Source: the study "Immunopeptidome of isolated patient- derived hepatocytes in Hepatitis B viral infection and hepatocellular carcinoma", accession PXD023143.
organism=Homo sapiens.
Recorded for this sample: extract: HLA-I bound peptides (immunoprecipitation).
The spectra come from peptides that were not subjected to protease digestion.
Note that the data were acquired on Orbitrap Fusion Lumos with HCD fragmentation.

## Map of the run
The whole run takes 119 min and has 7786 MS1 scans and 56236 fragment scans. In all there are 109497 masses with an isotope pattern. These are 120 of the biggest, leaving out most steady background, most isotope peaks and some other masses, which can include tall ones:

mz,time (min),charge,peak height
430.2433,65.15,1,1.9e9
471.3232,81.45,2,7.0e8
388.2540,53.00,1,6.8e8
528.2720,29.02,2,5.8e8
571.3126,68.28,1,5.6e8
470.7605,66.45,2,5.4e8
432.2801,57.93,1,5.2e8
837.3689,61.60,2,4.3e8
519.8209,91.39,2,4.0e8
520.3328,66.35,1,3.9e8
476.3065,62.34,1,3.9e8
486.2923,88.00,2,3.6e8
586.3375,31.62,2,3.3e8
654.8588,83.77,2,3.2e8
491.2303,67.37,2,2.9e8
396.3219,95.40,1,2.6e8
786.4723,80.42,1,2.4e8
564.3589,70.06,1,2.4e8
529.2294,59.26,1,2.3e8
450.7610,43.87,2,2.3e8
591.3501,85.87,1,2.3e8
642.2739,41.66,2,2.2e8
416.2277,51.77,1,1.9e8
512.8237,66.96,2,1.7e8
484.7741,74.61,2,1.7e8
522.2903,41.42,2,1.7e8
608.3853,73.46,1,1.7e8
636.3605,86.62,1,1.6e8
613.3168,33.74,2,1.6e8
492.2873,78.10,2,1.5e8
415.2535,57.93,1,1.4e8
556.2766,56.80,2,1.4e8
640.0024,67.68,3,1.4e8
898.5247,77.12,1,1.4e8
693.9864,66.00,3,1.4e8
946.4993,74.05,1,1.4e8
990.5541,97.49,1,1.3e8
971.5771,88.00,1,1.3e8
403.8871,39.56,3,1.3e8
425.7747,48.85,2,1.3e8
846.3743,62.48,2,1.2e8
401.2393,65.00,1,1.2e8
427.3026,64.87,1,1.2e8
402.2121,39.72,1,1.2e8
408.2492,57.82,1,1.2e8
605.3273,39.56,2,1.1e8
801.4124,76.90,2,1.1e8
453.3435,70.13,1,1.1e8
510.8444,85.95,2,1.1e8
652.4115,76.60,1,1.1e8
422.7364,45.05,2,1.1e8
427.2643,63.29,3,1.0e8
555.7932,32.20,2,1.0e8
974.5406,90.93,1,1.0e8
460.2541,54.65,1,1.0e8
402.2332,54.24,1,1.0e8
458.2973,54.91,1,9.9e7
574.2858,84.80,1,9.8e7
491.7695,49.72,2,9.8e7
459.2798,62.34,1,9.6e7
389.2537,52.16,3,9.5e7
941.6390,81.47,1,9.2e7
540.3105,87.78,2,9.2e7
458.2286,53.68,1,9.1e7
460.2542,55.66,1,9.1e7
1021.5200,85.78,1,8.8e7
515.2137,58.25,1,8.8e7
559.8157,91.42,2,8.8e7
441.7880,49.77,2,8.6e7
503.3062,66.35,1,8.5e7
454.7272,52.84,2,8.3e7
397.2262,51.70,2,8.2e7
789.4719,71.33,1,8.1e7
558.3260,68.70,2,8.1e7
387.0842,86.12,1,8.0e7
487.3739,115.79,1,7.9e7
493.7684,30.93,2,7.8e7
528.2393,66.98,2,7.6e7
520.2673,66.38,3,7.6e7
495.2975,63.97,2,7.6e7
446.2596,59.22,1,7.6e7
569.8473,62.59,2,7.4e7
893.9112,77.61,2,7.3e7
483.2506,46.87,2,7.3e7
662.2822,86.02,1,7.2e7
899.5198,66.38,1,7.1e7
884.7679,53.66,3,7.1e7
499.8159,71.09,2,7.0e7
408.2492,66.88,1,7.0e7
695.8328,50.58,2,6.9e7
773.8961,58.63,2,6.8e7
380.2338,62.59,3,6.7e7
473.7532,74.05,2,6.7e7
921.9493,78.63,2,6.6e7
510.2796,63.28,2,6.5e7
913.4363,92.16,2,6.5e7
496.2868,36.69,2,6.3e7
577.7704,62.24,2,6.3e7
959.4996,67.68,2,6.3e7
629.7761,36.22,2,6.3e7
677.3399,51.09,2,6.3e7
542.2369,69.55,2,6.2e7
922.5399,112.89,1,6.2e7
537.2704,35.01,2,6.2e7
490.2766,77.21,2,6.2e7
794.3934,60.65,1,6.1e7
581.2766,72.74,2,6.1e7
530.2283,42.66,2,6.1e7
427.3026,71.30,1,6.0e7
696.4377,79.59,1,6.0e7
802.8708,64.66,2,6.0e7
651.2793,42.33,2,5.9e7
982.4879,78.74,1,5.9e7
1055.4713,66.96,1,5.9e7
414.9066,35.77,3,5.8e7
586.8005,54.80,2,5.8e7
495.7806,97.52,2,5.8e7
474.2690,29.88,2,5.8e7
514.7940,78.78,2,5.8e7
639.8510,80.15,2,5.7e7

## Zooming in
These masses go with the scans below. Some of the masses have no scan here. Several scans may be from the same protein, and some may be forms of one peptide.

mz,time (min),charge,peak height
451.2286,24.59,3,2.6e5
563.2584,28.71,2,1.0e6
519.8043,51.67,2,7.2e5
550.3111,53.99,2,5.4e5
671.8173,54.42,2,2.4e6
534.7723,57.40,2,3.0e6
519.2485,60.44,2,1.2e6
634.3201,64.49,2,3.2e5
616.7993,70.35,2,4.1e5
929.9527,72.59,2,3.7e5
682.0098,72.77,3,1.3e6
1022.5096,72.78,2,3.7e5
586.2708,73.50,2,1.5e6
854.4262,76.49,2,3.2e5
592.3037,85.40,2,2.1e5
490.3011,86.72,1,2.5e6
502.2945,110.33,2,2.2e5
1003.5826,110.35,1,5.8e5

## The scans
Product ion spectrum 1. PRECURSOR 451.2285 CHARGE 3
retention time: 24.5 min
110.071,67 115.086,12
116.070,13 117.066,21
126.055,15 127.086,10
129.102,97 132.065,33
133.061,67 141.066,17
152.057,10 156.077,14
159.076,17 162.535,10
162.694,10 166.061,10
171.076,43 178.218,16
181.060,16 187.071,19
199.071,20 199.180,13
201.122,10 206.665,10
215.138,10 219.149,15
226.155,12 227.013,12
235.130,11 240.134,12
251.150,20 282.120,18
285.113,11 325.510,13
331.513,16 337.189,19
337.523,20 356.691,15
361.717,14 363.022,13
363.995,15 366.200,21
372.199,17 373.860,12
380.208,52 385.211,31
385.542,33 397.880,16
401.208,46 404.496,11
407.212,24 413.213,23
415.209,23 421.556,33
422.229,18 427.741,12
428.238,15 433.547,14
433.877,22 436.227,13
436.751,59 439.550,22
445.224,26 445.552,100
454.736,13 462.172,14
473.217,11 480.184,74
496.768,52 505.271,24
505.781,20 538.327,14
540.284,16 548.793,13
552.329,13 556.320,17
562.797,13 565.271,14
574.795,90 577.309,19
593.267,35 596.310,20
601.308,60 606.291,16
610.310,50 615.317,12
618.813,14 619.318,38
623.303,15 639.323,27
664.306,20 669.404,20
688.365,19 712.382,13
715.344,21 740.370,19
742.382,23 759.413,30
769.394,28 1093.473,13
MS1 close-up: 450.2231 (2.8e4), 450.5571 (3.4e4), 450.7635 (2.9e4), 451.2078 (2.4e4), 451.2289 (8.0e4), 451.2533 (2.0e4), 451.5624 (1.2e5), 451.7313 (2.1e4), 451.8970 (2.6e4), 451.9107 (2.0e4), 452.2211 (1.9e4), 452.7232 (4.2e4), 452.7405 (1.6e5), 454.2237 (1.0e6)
Leading candidate: unidentified

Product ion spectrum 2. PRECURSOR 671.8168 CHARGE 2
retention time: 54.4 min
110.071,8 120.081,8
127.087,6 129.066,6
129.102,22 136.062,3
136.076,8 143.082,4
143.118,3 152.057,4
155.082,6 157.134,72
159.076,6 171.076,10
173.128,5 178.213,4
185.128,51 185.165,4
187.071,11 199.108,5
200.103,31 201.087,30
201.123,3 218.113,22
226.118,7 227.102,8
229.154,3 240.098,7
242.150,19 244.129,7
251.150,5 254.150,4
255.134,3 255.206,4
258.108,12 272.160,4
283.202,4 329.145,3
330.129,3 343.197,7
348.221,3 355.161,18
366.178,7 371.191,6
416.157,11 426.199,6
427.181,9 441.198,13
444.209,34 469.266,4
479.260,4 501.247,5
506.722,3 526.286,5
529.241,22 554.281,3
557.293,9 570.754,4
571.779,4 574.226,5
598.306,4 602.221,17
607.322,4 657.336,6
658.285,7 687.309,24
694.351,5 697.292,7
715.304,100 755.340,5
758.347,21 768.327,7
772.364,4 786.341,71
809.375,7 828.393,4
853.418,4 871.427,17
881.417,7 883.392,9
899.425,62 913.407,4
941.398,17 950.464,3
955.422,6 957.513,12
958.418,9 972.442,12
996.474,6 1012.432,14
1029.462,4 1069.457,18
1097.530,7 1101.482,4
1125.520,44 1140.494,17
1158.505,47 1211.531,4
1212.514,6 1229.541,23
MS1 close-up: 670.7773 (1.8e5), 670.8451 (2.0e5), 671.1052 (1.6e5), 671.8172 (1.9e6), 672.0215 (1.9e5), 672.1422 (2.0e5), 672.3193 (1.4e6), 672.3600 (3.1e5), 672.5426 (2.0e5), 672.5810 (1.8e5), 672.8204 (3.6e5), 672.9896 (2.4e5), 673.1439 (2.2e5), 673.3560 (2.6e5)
Leading candidate: LAGEYDHLPEQA [very strong, 99%]
What each peak is: 110.071 (imm(H)) | 129.066 (AG internal) | 136.076 (imm(Y)) | 157.134 (a2) | 159.076 (GE-CO internal) | 185.128 (b2) | 187.071 (GE internal) | 199.108 (PE-CO internal) | 200.103 (y2-H2O) | 201.087 (y2-NH3) | 218.113 (y2) | 227.102 (PE internal) | 240.098 (EQ-H2O internal) | 242.150 (b3) | 251.150 (HL internal) | 258.108 (EQ internal) | 329.145 (y3-H2O) | 330.129 (y3-NH3) | 343.197 (a4) | 355.161 (PEQ internal) | 366.178 (DHL internal) | 371.191 (b4) | 416.157 (YDH internal) | 426.199 (y4-H2O) | 427.181 (y4-NH3) | 444.209 (y4) | 529.241 (YDHL internal) | 557.293 (y5) | 570.754 (y10-H2O^2) | 694.351 (y6) | 758.347 (a7) | 768.327 (b7-H2O) | 786.341 (b7) | 809.375 (y7) | 871.427 (a8) | 881.417 (b8-H2O) | 899.425 (b8) | 955.422 (y8-NH3) | 972.442 (y8) | 996.474 (b9) | 1097.530 (a10) | 1101.482 (y9) | 1125.520 (b10) | 1140.494 (y10-H2O) | 1158.505 (y10) | 1211.531 (y11-H2O) | 1212.514 (y11-NH3) | 1229.541 (y11)

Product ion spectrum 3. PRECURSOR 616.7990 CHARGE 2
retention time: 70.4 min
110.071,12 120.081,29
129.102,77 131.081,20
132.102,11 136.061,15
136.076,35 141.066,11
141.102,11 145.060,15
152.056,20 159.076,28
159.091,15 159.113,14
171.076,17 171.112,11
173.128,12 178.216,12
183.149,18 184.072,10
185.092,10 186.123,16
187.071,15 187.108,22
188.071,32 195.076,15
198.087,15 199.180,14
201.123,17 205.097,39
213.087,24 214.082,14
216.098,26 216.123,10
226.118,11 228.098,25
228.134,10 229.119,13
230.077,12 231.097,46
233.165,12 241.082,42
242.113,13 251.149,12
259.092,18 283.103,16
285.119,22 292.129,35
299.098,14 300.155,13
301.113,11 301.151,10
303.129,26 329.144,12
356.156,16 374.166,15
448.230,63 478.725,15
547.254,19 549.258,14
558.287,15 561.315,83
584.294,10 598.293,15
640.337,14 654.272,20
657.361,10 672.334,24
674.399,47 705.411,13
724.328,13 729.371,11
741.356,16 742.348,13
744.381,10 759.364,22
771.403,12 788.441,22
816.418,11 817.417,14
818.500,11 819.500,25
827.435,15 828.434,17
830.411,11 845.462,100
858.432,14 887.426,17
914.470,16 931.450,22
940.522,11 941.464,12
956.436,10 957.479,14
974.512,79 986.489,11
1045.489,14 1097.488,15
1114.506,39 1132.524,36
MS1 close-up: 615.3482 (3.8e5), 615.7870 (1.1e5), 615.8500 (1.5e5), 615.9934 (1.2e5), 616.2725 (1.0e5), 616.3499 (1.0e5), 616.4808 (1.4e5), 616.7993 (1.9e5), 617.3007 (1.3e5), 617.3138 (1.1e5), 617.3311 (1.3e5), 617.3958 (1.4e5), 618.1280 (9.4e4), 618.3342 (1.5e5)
Leading candidate: EEEGNLLRSW [very strong, 99%]
What each peak is: 159.091 (imm(W)) | 205.097 (y1) | 231.097 (a2) | 241.082 (b2-H2O) | 259.092 (b2) | 283.103 (EGN-H2O internal) | 292.129 (y2) | 301.113 (EGN internal) | 448.230 (y3) | 561.315 (y4) | 654.272 (b6-H2O) | 674.399 (y5) | 788.441 (y6) | 828.434 (y7-NH3) | 845.462 (y7) | 941.464 (b8) | 957.479 (y8-NH3) | 974.512 (y8)

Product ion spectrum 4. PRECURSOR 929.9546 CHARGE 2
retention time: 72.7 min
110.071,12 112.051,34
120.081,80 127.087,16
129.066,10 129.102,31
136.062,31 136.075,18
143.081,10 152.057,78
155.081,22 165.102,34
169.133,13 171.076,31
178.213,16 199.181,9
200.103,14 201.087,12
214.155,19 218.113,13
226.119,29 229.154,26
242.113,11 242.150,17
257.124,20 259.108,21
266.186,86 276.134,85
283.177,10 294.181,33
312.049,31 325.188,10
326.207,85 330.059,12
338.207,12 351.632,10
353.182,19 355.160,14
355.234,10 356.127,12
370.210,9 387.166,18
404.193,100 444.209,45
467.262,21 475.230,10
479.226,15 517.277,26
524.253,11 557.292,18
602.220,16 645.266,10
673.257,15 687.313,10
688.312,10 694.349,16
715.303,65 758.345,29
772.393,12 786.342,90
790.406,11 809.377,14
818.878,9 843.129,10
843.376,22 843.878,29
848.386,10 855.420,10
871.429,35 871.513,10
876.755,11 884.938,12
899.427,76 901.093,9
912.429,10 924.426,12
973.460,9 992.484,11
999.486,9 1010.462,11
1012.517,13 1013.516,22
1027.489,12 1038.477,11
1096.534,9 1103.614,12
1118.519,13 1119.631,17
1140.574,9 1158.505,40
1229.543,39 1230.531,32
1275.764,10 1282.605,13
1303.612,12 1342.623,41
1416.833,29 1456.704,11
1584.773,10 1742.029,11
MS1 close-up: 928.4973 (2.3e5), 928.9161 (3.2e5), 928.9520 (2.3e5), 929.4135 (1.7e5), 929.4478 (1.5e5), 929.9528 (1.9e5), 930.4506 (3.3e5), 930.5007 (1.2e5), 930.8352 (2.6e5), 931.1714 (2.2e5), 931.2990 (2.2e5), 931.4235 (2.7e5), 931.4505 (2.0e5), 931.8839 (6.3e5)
Compared with scan 2, the neutral mass is about 516.28 Da heavier. Shared peaks include scan 2's y2, y4, y5, y6, y7, y10 and y11.
Leading candidate: FQQILAGEYDHLPEQA [very strong, 99%]
What each peak is: 110.071 (imm(H)) | 120.081 (imm(F)) | 136.075 (imm(Y)) | 200.103 (y2-H2O) | 201.087 (y2-NH3) | 218.113 (y2) | 242.150 (LAG internal) | 259.108 (b2-NH3) | 276.134 (b2) | 355.160 (PEQ internal) | 355.234 (QIL internal) | 370.210 (QQI internal) | 387.166 (b3-NH3) | 404.193 (b3) | 444.209 (y4) | 517.277 (b4) | 557.292 (y5) | 694.349 (y6) | 809.377 (y7) | 1158.505 (y10) | 1229.543 (y11) | 1342.623 (y12)

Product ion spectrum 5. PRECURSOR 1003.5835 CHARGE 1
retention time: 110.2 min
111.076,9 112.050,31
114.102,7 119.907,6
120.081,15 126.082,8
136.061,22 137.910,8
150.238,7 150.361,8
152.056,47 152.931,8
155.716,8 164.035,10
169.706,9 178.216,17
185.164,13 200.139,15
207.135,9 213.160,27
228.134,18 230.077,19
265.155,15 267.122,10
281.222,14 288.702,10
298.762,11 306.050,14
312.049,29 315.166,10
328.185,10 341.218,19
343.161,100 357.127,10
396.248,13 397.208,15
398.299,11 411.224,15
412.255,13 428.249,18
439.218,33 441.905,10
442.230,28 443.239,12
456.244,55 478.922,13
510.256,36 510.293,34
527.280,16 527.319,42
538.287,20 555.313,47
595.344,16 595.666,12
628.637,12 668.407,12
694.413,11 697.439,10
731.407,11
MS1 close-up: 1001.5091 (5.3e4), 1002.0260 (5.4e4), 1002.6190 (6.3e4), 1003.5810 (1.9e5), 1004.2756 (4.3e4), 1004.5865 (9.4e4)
Leading candidate: VLDNLLAFV [very strong, 99%]
What each peak is: 120.081 (imm(F)) | 185.164 (a2) | 213.160 (b2) | 265.155 (y2) | 328.185 (b3) | 442.230 (b4) | 527.319 (a5) | 538.287 (b5-NH3) | 555.313 (b5)

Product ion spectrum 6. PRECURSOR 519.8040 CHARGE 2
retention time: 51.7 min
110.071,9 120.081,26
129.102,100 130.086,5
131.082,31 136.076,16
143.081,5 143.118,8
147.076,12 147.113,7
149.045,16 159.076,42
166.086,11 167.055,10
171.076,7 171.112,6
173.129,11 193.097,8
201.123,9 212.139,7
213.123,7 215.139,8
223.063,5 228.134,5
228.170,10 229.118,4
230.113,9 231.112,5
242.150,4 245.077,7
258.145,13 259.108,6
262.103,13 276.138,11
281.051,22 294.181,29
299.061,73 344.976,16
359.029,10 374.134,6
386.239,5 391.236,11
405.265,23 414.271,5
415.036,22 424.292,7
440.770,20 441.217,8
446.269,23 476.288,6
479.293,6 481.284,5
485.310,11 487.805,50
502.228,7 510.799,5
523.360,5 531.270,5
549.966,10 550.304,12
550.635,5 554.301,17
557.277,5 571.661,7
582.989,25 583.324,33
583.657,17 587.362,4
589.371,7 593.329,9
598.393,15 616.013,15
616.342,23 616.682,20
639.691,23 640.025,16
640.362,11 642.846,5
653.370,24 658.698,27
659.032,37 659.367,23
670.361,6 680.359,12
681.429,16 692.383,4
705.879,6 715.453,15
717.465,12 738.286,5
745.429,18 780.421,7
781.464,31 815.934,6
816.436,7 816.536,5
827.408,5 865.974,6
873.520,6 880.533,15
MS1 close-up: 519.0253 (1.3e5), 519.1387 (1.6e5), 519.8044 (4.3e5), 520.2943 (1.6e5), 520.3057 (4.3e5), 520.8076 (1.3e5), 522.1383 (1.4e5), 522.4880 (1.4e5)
Leading candidate: SAVKVLM(ox)KF [very strong, 99%]
What each peak is: 120.081 (imm(F)) | 131.082 (a2) | 159.076 (b2) | 166.086 (y1) | 258.145 (b3) | 294.181 (y2) | 386.239 (b4) | 391.236 (y6^2) | 440.770 (y7^2) | 441.217 (y3) | 476.288 (y8^2) | 485.310 (b5) | 487.805 (precursor-CH4SO^2) | 510.799 (precursor-H2O^2) | 554.301 (y4) | 589.371 (y5-CH4SO) | 598.393 (b6) | 653.370 (y5) | 681.429 (b7-CH4SO) | 717.465 (y6-CH4SO) | 745.429 (b7) | 781.464 (y6) | 816.536 (y7-CH4SO) | 873.520 (b8) | 880.533 (y7)

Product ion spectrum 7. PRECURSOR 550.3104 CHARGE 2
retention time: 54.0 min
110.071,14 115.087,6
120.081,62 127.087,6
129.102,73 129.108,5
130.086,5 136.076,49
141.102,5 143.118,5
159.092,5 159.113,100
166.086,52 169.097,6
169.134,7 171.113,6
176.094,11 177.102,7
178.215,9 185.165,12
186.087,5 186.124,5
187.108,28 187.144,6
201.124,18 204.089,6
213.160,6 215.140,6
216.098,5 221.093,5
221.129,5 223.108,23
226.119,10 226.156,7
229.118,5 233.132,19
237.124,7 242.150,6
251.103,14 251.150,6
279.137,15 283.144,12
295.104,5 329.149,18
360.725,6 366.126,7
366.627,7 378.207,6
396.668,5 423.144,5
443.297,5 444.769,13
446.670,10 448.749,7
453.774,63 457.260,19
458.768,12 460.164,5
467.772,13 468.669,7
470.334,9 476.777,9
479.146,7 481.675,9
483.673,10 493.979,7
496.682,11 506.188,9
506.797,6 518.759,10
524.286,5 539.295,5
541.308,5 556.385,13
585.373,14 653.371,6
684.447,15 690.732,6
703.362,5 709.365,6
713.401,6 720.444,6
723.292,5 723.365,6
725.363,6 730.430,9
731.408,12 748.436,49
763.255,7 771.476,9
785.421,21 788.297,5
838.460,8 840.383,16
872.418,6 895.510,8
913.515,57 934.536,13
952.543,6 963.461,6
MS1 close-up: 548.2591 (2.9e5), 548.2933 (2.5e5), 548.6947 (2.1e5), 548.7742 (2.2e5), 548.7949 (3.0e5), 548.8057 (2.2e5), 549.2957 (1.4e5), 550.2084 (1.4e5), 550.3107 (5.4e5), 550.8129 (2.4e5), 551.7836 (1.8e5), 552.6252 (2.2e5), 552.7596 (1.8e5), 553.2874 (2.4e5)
Leading candidate: SVKKLQSYF [very strong, 99%]
What each peak is: 120.081 (imm(F)) | 136.076 (imm(Y)) | 159.113 (a2) | 166.086 (y1) | 169.097 (b2-H2O) | 187.108 (b2) | 329.149 (y2) | 443.297 (b4) | 448.749 (y7-NH3^2) | 457.260 (y7^2) | 458.768 (b8-H2O^2) | 467.772 (b8^2) | 506.797 (y8^2) | 541.308 (precursor-H2O^2) | 556.385 (b5) | 684.447 (b6) | 771.476 (b7) | 785.421 (y6) | 895.510 (y7-H2O) | 913.515 (y7) | 934.536 (b8)

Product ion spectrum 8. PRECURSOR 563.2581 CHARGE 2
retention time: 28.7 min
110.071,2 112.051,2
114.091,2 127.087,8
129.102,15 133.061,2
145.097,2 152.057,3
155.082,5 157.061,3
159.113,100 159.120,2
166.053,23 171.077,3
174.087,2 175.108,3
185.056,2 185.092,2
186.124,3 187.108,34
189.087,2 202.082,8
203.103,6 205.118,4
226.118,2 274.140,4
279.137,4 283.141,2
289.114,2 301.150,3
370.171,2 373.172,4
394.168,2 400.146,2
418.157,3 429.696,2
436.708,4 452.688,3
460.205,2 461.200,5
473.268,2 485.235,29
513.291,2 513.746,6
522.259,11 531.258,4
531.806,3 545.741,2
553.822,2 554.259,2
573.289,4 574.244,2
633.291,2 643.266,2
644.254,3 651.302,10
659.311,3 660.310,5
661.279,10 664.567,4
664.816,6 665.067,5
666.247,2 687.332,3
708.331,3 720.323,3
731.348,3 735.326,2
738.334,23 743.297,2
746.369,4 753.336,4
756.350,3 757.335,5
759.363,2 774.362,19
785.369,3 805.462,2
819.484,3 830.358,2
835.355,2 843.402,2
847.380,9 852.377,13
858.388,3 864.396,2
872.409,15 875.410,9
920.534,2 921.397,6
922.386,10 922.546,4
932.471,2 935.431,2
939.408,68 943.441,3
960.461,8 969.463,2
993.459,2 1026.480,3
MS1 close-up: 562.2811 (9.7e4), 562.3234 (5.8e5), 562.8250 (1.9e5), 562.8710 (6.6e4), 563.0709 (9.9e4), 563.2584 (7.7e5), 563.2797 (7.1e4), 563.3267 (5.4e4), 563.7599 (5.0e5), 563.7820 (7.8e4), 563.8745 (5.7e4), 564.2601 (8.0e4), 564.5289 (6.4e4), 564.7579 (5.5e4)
Leading candidate: SVSNSEKDIM(ox) [very strong, 99%]
What each peak is: 159.113 (a2) | 166.053 (y1) | 174.087 (SN-CO internal) | 187.108 (b2) | 202.082 (SN internal) | 274.140 (b3) | 279.137 (y2) | 283.141 (VSN-H2O internal) | 289.114 (SNS internal) | 301.150 (VSN internal) | 370.171 (b4-H2O) | 373.172 (EKD internal) | 394.168 (y3) | 418.157 (SNSE internal) | 460.205 (SEKD internal) | 461.200 (y8-H2O^2) | 522.259 (y4) | 531.258 (precursor-CH4SO^2) | 633.291 (y5-H2O) | 651.302 (y5) | 720.323 (y6-H2O) | 738.334 (y6) | 830.358 (b8-NH3) | 835.355 (y7-NH3) | 847.380 (b8) | 852.377 (y7) | 875.410 (y8-CH4SO) | 921.397 (y8-H2O) | 922.386 (y8-NH3) | 932.471 (a9) | 939.408 (y8) | 943.441 (b9-NH3) | 960.461 (b9)

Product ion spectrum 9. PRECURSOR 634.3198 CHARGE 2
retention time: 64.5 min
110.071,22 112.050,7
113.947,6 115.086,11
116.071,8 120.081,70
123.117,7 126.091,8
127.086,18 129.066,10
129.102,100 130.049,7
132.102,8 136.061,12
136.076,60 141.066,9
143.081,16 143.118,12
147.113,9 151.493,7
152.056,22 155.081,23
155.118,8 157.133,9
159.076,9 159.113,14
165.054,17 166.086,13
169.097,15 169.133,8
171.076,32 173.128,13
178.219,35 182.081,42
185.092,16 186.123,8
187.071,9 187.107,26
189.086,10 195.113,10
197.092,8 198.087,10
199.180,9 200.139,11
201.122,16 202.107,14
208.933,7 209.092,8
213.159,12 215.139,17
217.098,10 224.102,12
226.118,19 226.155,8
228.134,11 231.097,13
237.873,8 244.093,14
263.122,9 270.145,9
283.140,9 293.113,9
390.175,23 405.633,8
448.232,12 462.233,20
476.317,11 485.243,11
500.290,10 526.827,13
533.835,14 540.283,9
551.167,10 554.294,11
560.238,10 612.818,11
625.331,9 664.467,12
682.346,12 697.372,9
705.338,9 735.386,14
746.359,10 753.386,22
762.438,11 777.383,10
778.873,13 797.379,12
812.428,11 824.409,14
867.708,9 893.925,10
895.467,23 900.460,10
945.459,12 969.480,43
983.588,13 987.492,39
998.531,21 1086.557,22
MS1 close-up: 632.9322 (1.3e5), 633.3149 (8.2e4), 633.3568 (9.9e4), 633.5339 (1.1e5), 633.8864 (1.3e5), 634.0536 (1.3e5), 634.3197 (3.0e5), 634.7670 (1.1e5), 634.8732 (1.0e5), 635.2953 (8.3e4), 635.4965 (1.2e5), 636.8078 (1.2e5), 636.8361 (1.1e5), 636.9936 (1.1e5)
Leading candidate: KNGPVEGAFSVY [very strong, 99%]
What each peak is: 120.081 (imm(F)) | 136.076 (imm(Y)) | 182.081 (y1) | 226.118 (b2-NH3) | 283.140 (b3-NH3) | 485.243 (b10-H2O^2) | 625.331 (b6) | 682.346 (b7) | 735.386 (b8-H2O) | 753.386 (b8) | 900.460 (b9) | 969.480 (b10-H2O) | 987.492 (b10) | 1086.557 (b11)

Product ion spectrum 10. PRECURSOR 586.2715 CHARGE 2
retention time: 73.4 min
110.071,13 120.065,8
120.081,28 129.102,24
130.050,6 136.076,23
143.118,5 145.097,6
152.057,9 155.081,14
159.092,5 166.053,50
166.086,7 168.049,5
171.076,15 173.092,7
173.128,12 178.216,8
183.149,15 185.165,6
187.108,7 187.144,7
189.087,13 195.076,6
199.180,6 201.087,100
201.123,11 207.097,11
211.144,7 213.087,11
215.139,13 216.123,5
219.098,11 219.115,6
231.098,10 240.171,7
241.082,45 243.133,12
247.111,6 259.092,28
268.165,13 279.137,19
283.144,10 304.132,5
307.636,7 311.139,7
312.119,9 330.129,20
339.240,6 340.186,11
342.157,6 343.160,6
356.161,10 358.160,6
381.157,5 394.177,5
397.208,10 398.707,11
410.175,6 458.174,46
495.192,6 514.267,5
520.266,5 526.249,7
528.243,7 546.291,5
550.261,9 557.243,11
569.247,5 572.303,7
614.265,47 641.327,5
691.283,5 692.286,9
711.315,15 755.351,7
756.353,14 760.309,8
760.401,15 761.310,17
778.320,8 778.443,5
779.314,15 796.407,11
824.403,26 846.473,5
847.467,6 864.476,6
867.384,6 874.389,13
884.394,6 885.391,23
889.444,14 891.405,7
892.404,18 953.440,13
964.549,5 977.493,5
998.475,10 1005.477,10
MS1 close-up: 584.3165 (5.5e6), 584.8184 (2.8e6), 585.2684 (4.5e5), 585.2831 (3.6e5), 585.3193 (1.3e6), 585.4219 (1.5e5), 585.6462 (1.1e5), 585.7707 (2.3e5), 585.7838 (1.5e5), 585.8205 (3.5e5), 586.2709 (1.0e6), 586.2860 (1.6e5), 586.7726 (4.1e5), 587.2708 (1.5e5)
Leading candidate: FYM(ox)VGPIEEA [very strong, 99%]
What each peak is: 120.081 (imm(F)) | 136.076 (imm(Y)) | 201.087 (y2-H2O) | 219.098 (y2) | 268.165 (GPI internal) | 283.144 (a2) | 304.132 (M(ox)VG internal) | 311.139 (b2) | 330.129 (y3-H2O) | 340.186 (PIE internal) | 394.177 (b3-CH4SO) | 397.208 (GPIE internal) | 410.175 (YM(ox)V internal) | 458.174 (b3) | 557.243 (b4) | 614.265 (b5) | 711.315 (b6) | 760.401 (b7-CH4SO) | 796.407 (a7) | 824.403 (b7) | 889.444 (b8-CH4SO) | 953.440 (b8)

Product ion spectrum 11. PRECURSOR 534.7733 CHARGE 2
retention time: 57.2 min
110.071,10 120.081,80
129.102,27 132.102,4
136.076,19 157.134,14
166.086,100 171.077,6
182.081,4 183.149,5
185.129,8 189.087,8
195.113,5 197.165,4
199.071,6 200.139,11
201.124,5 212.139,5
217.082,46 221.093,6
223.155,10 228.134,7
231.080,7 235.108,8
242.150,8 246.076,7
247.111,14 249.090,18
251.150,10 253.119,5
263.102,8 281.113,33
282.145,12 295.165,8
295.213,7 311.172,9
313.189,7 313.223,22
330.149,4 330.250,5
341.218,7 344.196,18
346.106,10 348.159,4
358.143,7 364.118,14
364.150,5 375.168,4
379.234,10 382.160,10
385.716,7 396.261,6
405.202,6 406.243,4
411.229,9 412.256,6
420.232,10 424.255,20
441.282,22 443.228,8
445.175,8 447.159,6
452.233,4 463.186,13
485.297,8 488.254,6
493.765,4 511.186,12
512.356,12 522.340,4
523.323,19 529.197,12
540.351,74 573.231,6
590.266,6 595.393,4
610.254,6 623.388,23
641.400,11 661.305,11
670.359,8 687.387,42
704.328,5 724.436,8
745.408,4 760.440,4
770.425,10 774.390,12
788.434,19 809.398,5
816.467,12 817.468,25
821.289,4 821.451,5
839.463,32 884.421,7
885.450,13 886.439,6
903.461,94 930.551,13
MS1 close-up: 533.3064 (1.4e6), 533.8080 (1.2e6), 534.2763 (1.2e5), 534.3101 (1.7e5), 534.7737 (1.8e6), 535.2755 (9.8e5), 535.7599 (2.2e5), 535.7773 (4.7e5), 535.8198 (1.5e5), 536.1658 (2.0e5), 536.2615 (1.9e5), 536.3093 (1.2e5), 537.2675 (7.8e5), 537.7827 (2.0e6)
Leading candidate: KALQVM(ox)TDF [very strong, 99%]
What each peak is: 120.081 (imm(F)) | 157.134 (AL-CO internal) | 166.086 (y1) | 185.129 (AL internal) | 189.087 (TD-CO internal) | 199.071 (TD-H2O internal) | 200.139 (b2) | 212.139 (b4-H2O^2) | 217.082 (TD internal) | 221.093 (M(ox)T-CO internal) | 228.134 (QV internal) | 231.080 (M(ox)T-H2O internal) | 242.150 (LQ internal) | 247.111 (VM(ox) internal) | 249.090 (M(ox)T internal) | 263.102 (y2-H2O) | 281.113 (y2) | 295.213 (b3-H2O) | 313.189 (ALQ internal) | 313.223 (b3) | 330.149 (VM(ox)T-H2O internal) | 341.218 (LQV internal) | 344.196 (b6^2) | 346.106 (M(ox)TD-H2O internal) | 348.159 (VM(ox)T internal) | 364.118 (M(ox)TD internal) | 364.150 (y3-H2O) | 375.168 (QVM(ox) internal) | 382.160 (y3) | 385.716 (b7-H2O^2) | 412.256 (ALQV internal) | 424.255 (b4-NH3) | 441.282 (b4) | 443.228 (b8-H2O^2) | 452.233 (b8^2) | 463.186 (VM(ox)TD internal) | 488.254 (LQVM(ox) internal) | 511.186 (y4-H2O) | 512.356 (a5) | 522.340 (b5-H2O) | 523.323 (b5-NH3) | 529.197 (y4) | 540.351 (b5) | 610.254 (y5-H2O) | 623.388 (b6-CH4SO) | 670.359 (b6-NH3) | 687.387 (b6) | 724.436 (b7-CH4SO) | 760.440 (a7) | 770.425 (b7-H2O) | 788.434 (b7) | 839.463 (b8-CH4SO) | 885.450 (b8-H2O) | 886.439 (b8-NH3) | 903.461 (b8)

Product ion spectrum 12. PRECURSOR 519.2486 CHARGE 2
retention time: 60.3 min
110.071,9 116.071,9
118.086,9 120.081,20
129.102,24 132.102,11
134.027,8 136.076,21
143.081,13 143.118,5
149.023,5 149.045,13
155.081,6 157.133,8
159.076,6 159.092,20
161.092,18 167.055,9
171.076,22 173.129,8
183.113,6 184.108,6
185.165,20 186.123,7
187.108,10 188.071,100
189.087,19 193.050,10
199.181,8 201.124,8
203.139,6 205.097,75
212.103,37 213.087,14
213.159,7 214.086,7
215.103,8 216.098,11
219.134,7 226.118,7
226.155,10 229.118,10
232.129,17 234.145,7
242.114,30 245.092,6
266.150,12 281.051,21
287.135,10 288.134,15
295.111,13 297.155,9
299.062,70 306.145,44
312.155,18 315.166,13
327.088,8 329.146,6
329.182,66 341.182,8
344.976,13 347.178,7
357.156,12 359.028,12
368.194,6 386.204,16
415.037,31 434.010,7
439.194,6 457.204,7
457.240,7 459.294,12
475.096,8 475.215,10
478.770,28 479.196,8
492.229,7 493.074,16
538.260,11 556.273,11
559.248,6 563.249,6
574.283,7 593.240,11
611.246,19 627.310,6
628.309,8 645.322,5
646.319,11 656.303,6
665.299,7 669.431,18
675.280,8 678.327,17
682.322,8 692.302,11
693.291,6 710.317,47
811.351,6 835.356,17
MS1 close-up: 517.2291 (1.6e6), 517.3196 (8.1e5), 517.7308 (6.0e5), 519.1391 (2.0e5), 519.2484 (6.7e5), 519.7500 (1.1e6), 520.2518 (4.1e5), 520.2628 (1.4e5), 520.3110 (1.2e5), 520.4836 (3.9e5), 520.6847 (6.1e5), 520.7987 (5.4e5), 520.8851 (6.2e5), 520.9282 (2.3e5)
Leading candidate: STASQVASTW [very strong, 99%]
What each peak is: 159.092 (imm(W)) | 161.092 (a2) | 171.076 (b2-H2O) | 189.087 (b2) | 205.097 (y1) | 232.129 (a3) | 242.114 (b3-H2O) | 287.135 (ASQ internal) | 288.134 (y2-H2O) | 297.155 (SQV-H2O internal) | 306.145 (y2) | 315.166 (SQV internal) | 329.146 (b4-H2O) | 386.204 (ASQV internal) | 457.204 (b5-H2O) | 475.215 (b5) | 556.273 (b6-H2O) | 574.283 (b6) | 627.310 (b7-H2O) | 645.322 (b7)

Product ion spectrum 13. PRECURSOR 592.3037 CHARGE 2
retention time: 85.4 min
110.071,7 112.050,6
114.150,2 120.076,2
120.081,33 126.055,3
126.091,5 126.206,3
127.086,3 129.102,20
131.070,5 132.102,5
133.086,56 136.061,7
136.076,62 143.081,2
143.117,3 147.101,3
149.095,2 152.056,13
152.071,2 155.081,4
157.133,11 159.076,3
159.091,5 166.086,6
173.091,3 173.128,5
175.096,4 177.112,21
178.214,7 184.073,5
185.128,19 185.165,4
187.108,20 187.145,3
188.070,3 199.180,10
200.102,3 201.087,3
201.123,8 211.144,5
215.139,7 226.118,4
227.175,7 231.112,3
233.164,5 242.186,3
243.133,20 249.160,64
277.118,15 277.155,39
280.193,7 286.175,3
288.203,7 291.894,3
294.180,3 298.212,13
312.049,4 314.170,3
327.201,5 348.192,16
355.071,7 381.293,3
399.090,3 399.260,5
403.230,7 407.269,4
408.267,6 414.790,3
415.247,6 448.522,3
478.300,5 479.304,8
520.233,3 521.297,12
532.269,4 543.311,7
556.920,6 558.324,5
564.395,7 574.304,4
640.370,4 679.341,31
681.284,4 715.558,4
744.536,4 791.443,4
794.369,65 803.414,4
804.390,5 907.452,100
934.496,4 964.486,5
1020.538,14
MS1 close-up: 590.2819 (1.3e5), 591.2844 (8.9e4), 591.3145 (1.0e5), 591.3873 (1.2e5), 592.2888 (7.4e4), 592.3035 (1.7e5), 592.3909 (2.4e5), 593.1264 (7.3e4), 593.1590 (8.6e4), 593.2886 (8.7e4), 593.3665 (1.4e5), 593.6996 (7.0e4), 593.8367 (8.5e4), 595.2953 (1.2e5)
Leading candidate: YLLDFEDRL [very strong, 99%]
What each peak is: 120.081 (imm(F)) | 132.102 (y1) | 136.076 (imm(Y)) | 199.180 (LL-CO internal) | 227.175 (LL internal) | 249.160 (a2) | 277.118 (FE internal) | 277.155 (b2) | 288.203 (y2) | 403.230 (y3) | 532.269 (y4) | 679.341 (y5) | 794.369 (y6) | 907.452 (y7) | 1020.538 (y8)

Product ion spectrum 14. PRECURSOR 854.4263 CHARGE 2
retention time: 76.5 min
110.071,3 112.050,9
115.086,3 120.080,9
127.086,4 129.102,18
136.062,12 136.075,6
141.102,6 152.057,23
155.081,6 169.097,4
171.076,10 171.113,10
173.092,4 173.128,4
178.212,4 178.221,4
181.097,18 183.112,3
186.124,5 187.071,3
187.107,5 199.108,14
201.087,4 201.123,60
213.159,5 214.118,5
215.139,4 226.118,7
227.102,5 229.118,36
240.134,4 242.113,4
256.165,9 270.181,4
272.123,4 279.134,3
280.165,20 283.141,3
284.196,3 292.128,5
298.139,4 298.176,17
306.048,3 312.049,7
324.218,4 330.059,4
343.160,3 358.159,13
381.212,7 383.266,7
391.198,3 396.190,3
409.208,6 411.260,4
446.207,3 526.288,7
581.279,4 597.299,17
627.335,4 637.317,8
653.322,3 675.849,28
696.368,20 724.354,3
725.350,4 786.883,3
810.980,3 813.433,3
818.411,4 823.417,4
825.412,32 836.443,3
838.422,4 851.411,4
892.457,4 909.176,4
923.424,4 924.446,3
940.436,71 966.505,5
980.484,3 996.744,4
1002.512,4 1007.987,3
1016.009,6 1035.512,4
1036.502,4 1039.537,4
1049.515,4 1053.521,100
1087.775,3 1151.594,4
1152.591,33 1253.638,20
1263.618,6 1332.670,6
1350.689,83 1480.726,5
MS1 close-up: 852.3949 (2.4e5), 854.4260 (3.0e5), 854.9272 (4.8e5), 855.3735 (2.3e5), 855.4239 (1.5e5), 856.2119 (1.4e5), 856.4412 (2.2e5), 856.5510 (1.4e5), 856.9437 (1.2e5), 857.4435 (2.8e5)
Leading candidate: DLEPTVIDEVRTGTY [very strong, 99%]
What each peak is: 136.075 (imm(Y)) | 171.113 (PT-CO internal) | 181.097 (PT-H2O internal) | 199.108 (PT internal) | 201.123 (a2) | 213.159 (VI internal) | 227.102 (EP internal) | 229.118 (b2) | 280.165 (PTV-H2O internal) | 298.176 (PTV internal) | 358.159 (b3) | 411.260 (PTVI internal) | 526.288 (PTVID internal) | 597.299 (y5) | 637.317 (b6-H2O) | 675.849 (y12^2) | 696.368 (y6) | 825.412 (y7) | 940.436 (y8) | 1035.512 (y9-H2O) | 1036.502 (y9-NH3) | 1053.521 (y9) | 1152.591 (y10) | 1253.638 (y11) | 1332.670 (y12-H2O) | 1350.689 (y12)

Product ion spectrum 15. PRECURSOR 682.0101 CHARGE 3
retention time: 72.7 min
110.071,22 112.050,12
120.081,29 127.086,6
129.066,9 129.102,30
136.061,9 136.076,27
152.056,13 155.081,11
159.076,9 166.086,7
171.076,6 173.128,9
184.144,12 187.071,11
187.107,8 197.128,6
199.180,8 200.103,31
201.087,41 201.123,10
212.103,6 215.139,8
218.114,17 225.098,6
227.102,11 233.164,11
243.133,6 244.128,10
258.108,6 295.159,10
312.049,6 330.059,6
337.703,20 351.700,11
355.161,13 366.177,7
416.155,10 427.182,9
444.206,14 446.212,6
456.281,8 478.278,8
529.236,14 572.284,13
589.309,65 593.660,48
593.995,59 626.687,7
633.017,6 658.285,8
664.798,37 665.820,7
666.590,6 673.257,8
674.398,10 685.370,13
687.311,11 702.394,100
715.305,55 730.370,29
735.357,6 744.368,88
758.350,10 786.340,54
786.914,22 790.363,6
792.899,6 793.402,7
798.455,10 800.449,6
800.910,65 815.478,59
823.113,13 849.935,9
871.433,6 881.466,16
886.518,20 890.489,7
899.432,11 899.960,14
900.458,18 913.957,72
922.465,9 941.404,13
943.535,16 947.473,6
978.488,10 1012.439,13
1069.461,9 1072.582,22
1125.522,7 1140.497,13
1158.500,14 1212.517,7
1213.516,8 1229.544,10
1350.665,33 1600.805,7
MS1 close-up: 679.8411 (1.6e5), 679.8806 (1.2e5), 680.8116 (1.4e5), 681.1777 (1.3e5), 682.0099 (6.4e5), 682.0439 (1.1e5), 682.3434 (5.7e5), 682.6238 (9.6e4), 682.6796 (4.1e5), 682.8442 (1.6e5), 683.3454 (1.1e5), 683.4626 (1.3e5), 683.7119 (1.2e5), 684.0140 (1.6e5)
Against scan 4, this peptide measures about 185.11 Da heavier. Recurring here: scan 4's y2, y4, y10 and y11. Moved by the same mass: scan 4's b3 to 589.309 (b5 here), b4 to 702.394 (b6 here).
Leading candidate: KGFQQILAGEYDHLPEQA [very strong, 99%]
What each peak is: 110.071 (imm(H)) | 120.081 (imm(F)) | 129.066 (AG internal) | 136.076 (imm(Y)) | 159.076 (GE-CO internal) | 187.071 (GE internal) | 200.103 (y2-H2O) | 201.087 (y2-NH3) | 218.114 (y2) | 227.102 (PE internal) | 258.108 (EQ internal) | 295.159 (b5^2) | 351.700 (b6^2) | 355.161 (PEQ internal) | 366.177 (DHL internal) | 416.155 (YDH internal) | 427.182 (y4-NH3) | 444.206 (y4) | 572.284 (b5-NH3) | 589.309 (b5) | 674.398 (a6) | 685.370 (b6-NH3) | 702.394 (b6) | 735.357 (b13-H2O^2) | 744.368 (b13^2) | 798.455 (b7-NH3) | 800.910 (b14^2) | 815.478 (b7) | 886.518 (b8) | 913.957 (b16^2) | 943.535 (b9) | 1072.582 (b10) | 1140.497 (y10-H2O) | 1158.500 (y10) | 1212.517 (y11-NH3) | 1213.516 (y11-NH3 M+1) | 1229.544 (y11) | 1350.665 (b12) | 1600.805 (b14)

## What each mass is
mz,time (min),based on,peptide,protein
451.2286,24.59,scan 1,unknown,-
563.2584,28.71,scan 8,SVSNSEKDIM(ox),CTSB
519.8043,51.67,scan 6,SAVKVLM(ox)KF,AP1B1 (or a close relative)
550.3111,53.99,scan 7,SVKKLQSYF,PLEKHM2
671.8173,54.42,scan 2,LAGEYDHLPEQA,ATP5F1B
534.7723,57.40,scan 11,KALQVM(ox)TDF,AP1B1
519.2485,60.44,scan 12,STASQVASTW,PICALM
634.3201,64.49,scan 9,KNGPVEGAFSVY,CTSB
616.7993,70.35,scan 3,EEEGNLLRSW,WDFY4
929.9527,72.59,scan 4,FQQILAGEYDHLPEQA,ATP5F1B
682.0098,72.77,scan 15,KGFQQILAGEYDHLPEQA,ATP5F1B
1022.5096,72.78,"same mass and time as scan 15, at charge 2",KGFQQILAGEYDHLPEQA,ATP5F1B
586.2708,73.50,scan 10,FYM(ox)VGPIEEA,ATP5F1B
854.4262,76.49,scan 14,DLEPTVIDEVRTGTY,TUBA1B (or a close relative)
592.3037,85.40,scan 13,YLLDFEDRL,PLEKHM2
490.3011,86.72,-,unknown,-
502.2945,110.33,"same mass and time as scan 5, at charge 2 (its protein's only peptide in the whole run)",VLDNLLAFV,ATP6V1G1 (rests on one peptide)
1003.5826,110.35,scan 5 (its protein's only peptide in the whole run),VLDNLLAFV,ATP6V1G1 (rests on one peptide)

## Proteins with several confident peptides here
- Scans 2, 4, 10 and 15: 4 peptides of ATP synthase F(1) complex subunit beta, mitochondrial (ATP5F1B, P06576). These scans cover residues 489-516 of its 529 residues.
- Scans 6 and 11: 2 peptides of AP-1 complex subunit beta-1 (AP1B1, Q10567). These scans cover residues 258-266 and 754-762 of its 949 residues. 1 of the peptides could also come from a close relative.
- Scans 7 and 13: 2 peptides of Pleckstrin homology domain-containing family M member 2 (PLEKHM2, Q8IWE5). These scans cover residues 17-25 and 174-182 of its 1019 residues.
- Scans 8 and 9: 2 peptides of Cathepsin B (CTSB, P07858). These scans cover residues 231-240 and 245-256 of its 339 residues.